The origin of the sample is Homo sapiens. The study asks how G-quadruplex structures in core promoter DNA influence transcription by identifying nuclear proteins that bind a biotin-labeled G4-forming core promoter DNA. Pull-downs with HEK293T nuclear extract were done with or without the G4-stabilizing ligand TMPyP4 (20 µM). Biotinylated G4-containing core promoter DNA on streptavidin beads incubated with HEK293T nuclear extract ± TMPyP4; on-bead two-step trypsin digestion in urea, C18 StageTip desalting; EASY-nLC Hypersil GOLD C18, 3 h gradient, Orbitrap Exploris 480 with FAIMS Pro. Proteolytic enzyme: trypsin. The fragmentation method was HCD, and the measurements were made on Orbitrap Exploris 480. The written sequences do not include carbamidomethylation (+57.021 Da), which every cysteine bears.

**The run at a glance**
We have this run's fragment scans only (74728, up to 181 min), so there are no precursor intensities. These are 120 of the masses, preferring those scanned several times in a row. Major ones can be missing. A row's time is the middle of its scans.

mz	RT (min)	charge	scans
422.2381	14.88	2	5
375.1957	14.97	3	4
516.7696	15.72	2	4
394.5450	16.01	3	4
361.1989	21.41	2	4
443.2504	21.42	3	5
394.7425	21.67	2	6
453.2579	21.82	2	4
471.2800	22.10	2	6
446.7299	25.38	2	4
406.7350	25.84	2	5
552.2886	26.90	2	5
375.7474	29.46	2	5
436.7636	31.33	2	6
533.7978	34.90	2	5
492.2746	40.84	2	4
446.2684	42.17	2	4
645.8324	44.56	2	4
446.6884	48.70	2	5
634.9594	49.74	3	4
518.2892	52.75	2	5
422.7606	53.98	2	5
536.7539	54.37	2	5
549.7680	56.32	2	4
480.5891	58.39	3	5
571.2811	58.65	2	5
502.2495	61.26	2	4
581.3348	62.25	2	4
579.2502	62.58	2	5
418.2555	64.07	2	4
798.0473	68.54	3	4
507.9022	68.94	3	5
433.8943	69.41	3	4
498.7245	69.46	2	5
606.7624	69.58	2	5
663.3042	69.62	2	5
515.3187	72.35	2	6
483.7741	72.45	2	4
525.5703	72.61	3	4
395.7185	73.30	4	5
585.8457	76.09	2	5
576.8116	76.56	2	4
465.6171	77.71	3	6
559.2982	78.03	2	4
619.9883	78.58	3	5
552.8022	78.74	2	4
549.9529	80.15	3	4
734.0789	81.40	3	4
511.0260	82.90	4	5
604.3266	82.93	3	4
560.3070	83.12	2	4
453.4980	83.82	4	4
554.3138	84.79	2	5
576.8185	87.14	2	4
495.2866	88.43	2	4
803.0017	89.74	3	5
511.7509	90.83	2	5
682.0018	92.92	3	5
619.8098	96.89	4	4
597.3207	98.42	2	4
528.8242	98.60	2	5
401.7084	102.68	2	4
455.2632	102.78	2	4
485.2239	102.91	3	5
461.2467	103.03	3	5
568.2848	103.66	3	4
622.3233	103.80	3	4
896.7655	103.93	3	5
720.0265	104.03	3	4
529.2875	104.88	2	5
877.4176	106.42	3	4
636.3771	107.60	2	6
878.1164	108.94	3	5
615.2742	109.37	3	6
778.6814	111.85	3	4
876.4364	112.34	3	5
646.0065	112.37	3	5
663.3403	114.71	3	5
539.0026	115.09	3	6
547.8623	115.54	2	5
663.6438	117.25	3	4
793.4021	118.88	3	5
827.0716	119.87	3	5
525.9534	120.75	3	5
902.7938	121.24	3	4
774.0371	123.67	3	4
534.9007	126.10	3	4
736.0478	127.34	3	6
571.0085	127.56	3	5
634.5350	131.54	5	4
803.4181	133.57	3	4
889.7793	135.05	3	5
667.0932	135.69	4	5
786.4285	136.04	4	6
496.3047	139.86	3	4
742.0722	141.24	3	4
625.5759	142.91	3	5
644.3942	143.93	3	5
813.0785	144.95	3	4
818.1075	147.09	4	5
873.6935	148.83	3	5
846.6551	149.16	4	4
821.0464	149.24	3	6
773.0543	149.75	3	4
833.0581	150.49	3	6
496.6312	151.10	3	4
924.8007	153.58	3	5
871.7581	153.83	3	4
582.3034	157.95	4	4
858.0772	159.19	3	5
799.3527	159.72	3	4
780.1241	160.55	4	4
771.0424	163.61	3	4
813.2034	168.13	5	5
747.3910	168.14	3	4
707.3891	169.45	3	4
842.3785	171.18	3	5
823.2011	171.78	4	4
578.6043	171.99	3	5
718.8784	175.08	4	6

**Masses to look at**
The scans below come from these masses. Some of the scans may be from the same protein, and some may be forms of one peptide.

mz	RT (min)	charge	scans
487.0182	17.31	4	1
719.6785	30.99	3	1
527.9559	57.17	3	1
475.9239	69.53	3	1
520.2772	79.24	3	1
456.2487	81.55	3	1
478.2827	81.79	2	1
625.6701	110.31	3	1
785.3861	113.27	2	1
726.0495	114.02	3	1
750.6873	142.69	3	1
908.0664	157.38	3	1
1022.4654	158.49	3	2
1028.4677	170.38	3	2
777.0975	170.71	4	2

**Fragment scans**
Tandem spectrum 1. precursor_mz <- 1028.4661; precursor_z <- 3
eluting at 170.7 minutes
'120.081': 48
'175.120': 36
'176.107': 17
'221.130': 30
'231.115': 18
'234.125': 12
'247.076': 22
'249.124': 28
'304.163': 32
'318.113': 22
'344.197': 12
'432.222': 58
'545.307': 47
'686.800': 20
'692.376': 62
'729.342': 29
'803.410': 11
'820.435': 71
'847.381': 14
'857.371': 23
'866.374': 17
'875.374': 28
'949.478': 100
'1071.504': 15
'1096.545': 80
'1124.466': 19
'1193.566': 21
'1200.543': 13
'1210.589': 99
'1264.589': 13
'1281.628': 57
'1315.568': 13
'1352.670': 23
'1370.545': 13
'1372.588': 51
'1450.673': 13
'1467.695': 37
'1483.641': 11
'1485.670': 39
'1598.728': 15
Hits:
1) FTLDCTHPVEDGIMDAANFEQFLQER	99%
Protein: Large ribosomal subunit protein eL22 (RPL22, P35268)
Peak annotations: y7 = 949.478, y9 = 1210.589, y8 = 1096.545, y6 = 820.435, y5 = 692.376, y3 = 432.222, y10 = 1281.628, b12 = 1372.588, imm F = 120.081, y4 = 545.307, b13 = 1485.670, y12 = 1467.695, y1 = 175.120, y2 = 304.163, a2 = 221.130, b2 = 249.124, b7 = 875.374, b7-H2O = 857.371, y11 = 1352.670, int. MDA = 318.113, int. MD = 247.076, y9-NH3 = 1193.566, b12 2+ = 686.800, b2-H2O = 231.115, b15 2+ = 866.374, y13 = 1598.728, b9 = 1071.504, a7 = 847.381, b10 = 1200.543, b11 = 1315.568, y12-NH3 = 1450.673, b3-H2O = 344.197, y6-NH3 = 803.410

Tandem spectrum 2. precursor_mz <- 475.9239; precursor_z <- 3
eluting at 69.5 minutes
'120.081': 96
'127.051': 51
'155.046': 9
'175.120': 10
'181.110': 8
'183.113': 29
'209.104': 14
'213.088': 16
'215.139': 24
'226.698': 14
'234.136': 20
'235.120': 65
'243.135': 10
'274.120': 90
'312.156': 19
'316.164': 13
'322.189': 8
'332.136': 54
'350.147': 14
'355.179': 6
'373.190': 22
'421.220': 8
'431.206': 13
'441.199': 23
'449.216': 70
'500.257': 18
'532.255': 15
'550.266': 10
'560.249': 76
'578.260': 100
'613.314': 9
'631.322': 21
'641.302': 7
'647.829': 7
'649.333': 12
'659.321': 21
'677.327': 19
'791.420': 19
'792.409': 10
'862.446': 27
Hits:
1) IEIAHALCLTER	90%
Protein: Homeobox protein Hox-B6 (HOXB6, P17509) (or a close relative)
Peak annotations: y7 = 862.446, a2 = 215.139, y6 = 791.420, y8 2+ = 500.257, y1 = 175.120, b2 = 243.135, y11-H2O 2+ = 647.829

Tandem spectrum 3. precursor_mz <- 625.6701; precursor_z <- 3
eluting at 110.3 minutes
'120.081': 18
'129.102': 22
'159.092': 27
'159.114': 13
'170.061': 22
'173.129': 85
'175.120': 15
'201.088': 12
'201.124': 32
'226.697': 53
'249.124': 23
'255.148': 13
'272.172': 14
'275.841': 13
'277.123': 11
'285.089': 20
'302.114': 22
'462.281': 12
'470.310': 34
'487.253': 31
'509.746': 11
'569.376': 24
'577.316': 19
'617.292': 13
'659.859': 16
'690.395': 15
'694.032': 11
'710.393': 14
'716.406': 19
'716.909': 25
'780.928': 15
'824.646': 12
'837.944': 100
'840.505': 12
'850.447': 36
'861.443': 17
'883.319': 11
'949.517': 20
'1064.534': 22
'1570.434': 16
Hits:
1) TVNELQNLTAAEVVVPR and a sodium ion in place of a proton (+21.982 Da), position not fixed by the fragments	90%
Protein: Insulin-like growth factor 2 mRNA-binding protein 1 (IGF2BP1, Q9NZI8)
Peak annotations: y15 2+ = 837.944, a2 = 173.129, y4 = 470.310, b2 = 201.124, y13 2+ isotope = 716.909, y5 = 569.376, y13 2+ = 716.406, y12 2+ = 659.859, y1 = 175.120, y14 2+ = 780.928, y2 = 272.172, y2-NH3 = 255.148

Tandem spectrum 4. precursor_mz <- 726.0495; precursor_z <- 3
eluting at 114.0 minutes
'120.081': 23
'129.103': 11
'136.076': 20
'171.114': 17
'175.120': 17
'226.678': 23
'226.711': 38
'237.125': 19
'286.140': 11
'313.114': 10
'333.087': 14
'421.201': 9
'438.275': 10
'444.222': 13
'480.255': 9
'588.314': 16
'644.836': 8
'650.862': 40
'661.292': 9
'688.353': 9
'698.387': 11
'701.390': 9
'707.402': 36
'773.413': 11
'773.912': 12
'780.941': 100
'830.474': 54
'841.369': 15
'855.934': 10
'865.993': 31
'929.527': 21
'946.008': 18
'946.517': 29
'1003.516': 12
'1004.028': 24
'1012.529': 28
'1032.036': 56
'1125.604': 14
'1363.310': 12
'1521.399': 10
Hits:
1) IGDCAVFLSAGRPNLPYIGR	99%
Protein: Trinucleotide repeat-containing gene 18 protein (TNRC18, O15417)
Peak annotations: y14 2+ = 780.941, y19 2+ = 1032.036, y15 2+ = 830.474, y12 2+ = 650.862, y13 2+ = 707.402, y16 2+ = 865.993, y17 2+ isotope = 946.517, imm F = 120.081, y8 = 929.527, imm Y = 136.076, y17 2+ = 946.008, b2 = 171.114, y1 = 175.120, y5-NH3 = 588.314, int. GDC = 333.087, y18 2+ = 1003.516, int. PNLPYI = 698.387, b3 = 286.140

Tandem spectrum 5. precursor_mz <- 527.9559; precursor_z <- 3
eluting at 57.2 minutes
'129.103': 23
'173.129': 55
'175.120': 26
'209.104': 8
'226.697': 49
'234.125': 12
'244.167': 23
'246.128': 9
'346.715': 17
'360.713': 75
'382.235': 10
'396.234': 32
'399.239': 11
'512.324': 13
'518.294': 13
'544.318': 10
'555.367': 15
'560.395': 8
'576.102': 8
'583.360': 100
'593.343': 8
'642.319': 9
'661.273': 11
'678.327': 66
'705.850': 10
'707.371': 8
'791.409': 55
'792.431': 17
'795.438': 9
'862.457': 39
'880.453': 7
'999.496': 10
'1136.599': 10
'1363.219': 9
Against scan 2, the neutral mass is about 156.10 Da heavier. The peaks in common include scan 2's y1, y6 and y7. Shifted by that mass: scan 2's b2 to 399.239 (b3 here).
Hits:
1) RIEIAHALCLTER	99%
Protein: Homeobox protein Hox-B6 (HOXB6, P17509) (or a close relative)
Peak annotations: b5 = 583.360, b6 2+ = 360.713, y5 = 678.327, y6 = 791.409, y7 = 862.457, b7 2+ = 396.234, y1 = 175.120, a5 = 555.367, y4 = 518.294, b4 = 512.324, b3 = 399.239, y8 = 999.496, int. AH = 209.104

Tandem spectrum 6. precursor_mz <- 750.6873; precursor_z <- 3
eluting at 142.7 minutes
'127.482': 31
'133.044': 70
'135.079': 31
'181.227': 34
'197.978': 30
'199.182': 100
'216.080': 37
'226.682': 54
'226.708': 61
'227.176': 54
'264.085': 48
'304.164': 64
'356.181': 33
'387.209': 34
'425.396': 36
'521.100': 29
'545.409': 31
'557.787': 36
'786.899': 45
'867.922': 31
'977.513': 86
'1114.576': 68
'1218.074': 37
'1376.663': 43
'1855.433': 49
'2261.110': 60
Hits:
1) LLCMCPVDFHGIFQLDER	90%
Protein: Phosphatidylinositol 4-kinase alpha (PI4KA, P42356)
Peak annotations: a2 = 199.182, y8 = 977.513, imm C(cam) = 133.044, y9 = 1114.576, y2 = 304.164, b2 = 227.176, y13 2+ = 786.899, y11 = 1376.663, y9 2+ = 557.787, b3 = 387.209

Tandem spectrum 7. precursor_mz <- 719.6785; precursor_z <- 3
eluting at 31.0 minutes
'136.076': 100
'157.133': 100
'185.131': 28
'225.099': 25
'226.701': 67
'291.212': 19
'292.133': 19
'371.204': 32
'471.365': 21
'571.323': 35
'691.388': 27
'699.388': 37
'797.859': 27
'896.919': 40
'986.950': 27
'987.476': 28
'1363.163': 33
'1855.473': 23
Hits:
1) ALYQSSHVDENDVQTVSHK	60%
Protein: Trinucleotide repeat-containing gene 18 protein (TNRC18, O15417), if the peptide is right
Peak annotations: imm Y = 136.076, a2 = 157.133, y16-NH3 2+ = 896.919, y6 = 699.388, y5 = 571.323, y3 = 371.204, b2 = 185.131, y17 2+ = 986.950, int. SH = 225.099, int. YQ = 292.133

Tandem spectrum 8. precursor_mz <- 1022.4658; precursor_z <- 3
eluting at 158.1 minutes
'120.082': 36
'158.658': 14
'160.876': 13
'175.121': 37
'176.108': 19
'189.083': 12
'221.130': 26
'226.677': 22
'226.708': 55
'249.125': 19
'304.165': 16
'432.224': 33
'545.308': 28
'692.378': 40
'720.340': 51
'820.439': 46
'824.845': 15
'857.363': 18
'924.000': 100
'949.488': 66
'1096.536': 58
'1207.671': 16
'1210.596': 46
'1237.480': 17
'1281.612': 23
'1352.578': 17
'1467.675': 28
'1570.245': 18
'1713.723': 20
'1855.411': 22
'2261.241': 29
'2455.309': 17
Hits:
1) FTLDCT[Dehydrated]HPVEDGIMDAANFEQFLQER	45%
2) FTLD[Dehydrated]CTHPVEDGIMDAANFEQFLQER	30%
3) FTLDCTHPVED[Dehydrated]GIMDAANFEQFLQER	5%
Protein: Large ribosomal subunit protein eL22 (RPL22, P35268), if the peptide is right
Peak annotations for the leading candidate: y7 = 949.488, y8 = 1096.536, y9 = 1210.596, y6 = 820.439, y5 = 692.378, y1 = 175.121, imm F = 120.082, y3 = 432.224, y4 = 545.308, b13 = 1467.675, a2 = 221.130, y10 = 1281.612, b15 = 1713.723, b2 = 249.125, b7 = 857.363, y23 2+ = 1352.578, y2 = 304.165

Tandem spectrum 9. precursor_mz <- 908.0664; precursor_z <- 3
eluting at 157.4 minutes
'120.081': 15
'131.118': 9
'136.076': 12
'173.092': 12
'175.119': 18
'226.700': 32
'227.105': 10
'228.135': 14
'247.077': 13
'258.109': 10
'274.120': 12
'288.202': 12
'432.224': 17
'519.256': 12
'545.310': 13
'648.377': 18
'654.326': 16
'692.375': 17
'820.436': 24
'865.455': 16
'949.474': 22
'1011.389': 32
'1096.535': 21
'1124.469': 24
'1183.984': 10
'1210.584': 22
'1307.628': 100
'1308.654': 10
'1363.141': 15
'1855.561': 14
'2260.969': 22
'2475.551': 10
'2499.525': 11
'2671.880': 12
Compared with scan 1, this peptide measures about 361.20 Da lighter. Recurring here: scan 1's y1, y3, y4, y5, y6, y7, y8 and y9. Shifted by that mass: scan 1's b12 to 1011.389 (b9 here), b13 to 1124.469 (b10 here).
Hits:
1) DCTHPVEDGIMDAANFEQFLQER	90%
Protein: Large ribosomal subunit protein eL22 (RPL22, P35268)
Peak annotations: b9 = 1011.389, b10 = 1124.469, y6 = 820.436, y9 = 1210.584, y7 = 949.474, y8 = 1096.535, y1 = 175.119, y3 = 432.224, y5 = 692.375, imm F = 120.081, y4 = 545.310, int. DAA = 258.109

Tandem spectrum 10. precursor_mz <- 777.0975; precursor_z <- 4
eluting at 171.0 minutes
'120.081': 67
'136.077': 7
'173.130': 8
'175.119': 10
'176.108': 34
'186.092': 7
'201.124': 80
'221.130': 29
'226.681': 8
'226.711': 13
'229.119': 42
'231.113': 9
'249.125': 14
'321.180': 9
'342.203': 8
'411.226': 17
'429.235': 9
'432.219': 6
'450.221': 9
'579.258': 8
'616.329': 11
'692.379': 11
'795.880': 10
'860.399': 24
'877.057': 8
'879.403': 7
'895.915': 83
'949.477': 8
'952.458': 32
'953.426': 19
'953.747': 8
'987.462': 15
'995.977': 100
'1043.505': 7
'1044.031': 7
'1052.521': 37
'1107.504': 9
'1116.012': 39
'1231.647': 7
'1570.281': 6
Hits:
1) FTLDCTHPVEDGIMDAANFEQFLQER + a sodium ion in place of a proton (+21.982 Da) (site open)	40%
Protein: Large ribosomal subunit protein eL22 (RPL22, P35268), if the peptide is right
Peak annotations: y15 2+ = 895.915, imm F = 120.081, y19 2+ = 1116.012, a2 = 221.130, y16 2+ = 953.426, b2 = 249.125, y5 = 692.379, y1 = 175.119, b2-H2O = 231.113, y19-NH3 2+ = 1107.504, y22 3+ = 877.057, y7 = 949.477, y3 = 432.219

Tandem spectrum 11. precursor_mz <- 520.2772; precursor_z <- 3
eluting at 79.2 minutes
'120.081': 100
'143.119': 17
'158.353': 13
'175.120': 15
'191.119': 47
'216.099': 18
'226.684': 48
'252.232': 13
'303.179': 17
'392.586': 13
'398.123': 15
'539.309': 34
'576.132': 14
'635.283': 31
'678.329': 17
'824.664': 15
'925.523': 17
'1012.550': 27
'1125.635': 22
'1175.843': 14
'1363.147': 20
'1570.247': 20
Hits:
1) AFSQLSCLIVHQR	90%
Protein: Zinc finger protein 35 (ZNF35, P13682)
Peak annotations: imm F = 120.081, a2 = 191.119, y4 = 539.309, y8 = 1012.550, y9 = 1125.635, int. SQ = 216.099, y7 = 925.523, y2 = 303.179, y1 = 175.120

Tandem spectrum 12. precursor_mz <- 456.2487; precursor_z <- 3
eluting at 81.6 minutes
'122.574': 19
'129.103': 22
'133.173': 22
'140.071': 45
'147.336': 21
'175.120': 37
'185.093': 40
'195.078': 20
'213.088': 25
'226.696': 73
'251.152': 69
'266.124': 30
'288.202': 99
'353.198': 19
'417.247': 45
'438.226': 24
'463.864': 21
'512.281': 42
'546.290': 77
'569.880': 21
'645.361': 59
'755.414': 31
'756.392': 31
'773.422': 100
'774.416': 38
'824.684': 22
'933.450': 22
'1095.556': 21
Hits:
1) ETLLHQVEELR	99%
Protein: Centrosomal protein of 128 kDa (CEP128, Q6ZU80)
Peak annotations: y6 = 773.422, y2 = 288.202, y4 = 546.290, int. LH = 251.152, y5 = 645.361, y3 = 417.247, y8 2+ = 512.281, y1 = 175.120, y6-H2O = 755.414, y6-NH3 = 756.392, int. HQ = 266.124, b2-H2O = 213.088

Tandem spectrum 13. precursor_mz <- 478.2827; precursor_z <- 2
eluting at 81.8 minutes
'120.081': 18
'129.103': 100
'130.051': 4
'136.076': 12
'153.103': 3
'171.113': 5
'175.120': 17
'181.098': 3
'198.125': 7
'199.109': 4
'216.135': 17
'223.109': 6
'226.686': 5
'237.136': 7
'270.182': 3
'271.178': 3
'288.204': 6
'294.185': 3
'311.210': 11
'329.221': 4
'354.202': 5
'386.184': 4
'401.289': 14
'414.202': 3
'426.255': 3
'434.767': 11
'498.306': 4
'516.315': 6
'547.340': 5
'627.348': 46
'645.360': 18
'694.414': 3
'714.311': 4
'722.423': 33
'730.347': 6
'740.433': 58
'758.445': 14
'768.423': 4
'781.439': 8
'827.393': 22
Hits:
1) KSLGTQPPK	60%
2) SKLGTQPPK	15%
Protein: Nucleolar and coiled-body phosphoprotein 1 (NOLC1, Q14978), if the peptide is right
Peak annotations for the leading candidate: y1-H2O = 129.103, y7 = 740.433, y6 = 627.348, y7-H2O = 722.423, b2 = 216.135, b3-H2O = 311.210, b2-H2O = 198.125, b2-NH3 = 199.109, b3 = 329.221

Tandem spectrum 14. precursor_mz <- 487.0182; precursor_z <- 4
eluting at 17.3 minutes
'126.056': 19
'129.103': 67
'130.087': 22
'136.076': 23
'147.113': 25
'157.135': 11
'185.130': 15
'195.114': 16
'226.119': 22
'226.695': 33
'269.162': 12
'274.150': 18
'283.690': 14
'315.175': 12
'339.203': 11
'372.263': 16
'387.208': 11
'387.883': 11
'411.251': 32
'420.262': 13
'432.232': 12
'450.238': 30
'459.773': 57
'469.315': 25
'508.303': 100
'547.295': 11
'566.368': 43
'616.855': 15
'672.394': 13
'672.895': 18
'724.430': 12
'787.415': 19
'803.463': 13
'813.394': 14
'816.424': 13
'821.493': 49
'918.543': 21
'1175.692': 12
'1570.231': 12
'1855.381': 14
Hits:
1) NKPGPYSSVPPPSAPPPKK	90%
Protein: Nucleolar and coiled-body phosphoprotein 1 (NOLC1, Q14978)
Peak annotations: y10 2+ = 508.303, y1-H2O = 129.103, y9 2+ = 459.773, y8 = 821.493, y5 = 566.368, y8 2+ = 411.251, int. PPPSA = 450.238, y1 = 147.113, y4 = 469.315, imm Y = 136.076, b2-NH3 = 226.119, y1-NH3 = 130.087, y9 = 918.543, b16 2+ = 787.415, y3 = 372.263, int. PP = 195.114, b8-H2O = 813.394, y5 2+ = 283.690, int. PPPK = 420.262, y7 = 724.430, y10 3+ = 339.203

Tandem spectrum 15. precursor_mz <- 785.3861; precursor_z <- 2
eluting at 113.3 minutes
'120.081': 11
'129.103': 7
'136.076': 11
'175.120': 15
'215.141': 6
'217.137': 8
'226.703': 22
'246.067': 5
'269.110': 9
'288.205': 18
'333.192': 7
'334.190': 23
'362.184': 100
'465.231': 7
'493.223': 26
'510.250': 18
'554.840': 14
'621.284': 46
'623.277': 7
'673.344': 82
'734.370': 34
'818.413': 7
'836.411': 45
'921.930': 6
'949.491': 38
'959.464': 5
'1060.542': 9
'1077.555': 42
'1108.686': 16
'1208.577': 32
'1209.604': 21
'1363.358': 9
Hits:
1) [Gln->pyro-Glu]-QLHMQLYPGWSAR	99%
Protein: Isoform 3 of Transcription factor 7-like 2 (TCF7L2, Q9NQB0-3) (or a close relative)
Peak annotations: b3 = 362.184, y6 = 673.344, b5 = 621.284, y7 = 836.411, y9 = 1077.555, y8 = 949.491, b6 = 734.370, b4 = 493.223, a3 = 334.190, int. LHMQ = 510.250, y1 = 175.120, imm Y = 136.076, int. HM = 269.110, a4 = 465.231, y3 = 333.192

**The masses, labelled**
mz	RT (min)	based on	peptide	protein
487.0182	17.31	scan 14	NKPGPYSSVPPPSAPPPKK	NOLC1
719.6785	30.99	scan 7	ALYQSSHVDENDVQTVSHK (uncertain)	TNRC18, if the peptide is right
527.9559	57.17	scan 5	RIEIAHALCLTER	HOXB6 (or a close relative)
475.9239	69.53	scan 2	IEIAHALCLTER	HOXB6 (or a close relative)
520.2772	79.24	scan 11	AFSQLSCLIVHQR	ZNF35
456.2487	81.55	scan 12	ETLLHQVEELR	CEP128
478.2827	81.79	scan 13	KSLGTQPPK (uncertain)	NOLC1, if the peptide is right
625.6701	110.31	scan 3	TVNELQNLTAAEVVVPR with a sodium ion in place of a proton (+21.982 Da) (unlocalised)	IGF2BP1
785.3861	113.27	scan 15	[Gln->pyro-Glu]-QLHMQLYPGWSAR	TCF7L2 (or a close relative)
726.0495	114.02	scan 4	IGDCAVFLSAGRPNLPYIGR	TNRC18
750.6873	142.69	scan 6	LLCMCPVDFHGIFQLDER	PI4KA
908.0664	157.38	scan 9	DCTHPVEDGIMDAANFEQFLQER	RPL22
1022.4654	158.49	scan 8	FTLDCT[Dehydrated]HPVEDGIMDAANFEQFLQER (only a guess)	RPL22, if the peptide is right
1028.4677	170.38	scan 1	FTLDCTHPVEDGIMDAANFEQFLQER	RPL22
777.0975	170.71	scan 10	FTLDCTHPVEDGIMDAANFEQFLQER with a sodium ion in place of a proton (+21.982 Da); the site is not settled (only a guess)	RPL22, if the peptide is right

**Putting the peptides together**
- Scans 1 and 9: 2 peptides of Large ribosomal subunit protein eL22 (RPL22, P35268). These scans cover residues 21-46 of its 128 residues. Scans 8 and 10 may belong here too.
- Scans 2 and 5: 2 peptides of Homeobox protein Hox-B6 (HOXB6, P17509). These scans cover residues 176-188 of its 224 residues. Each could also come from a close relative.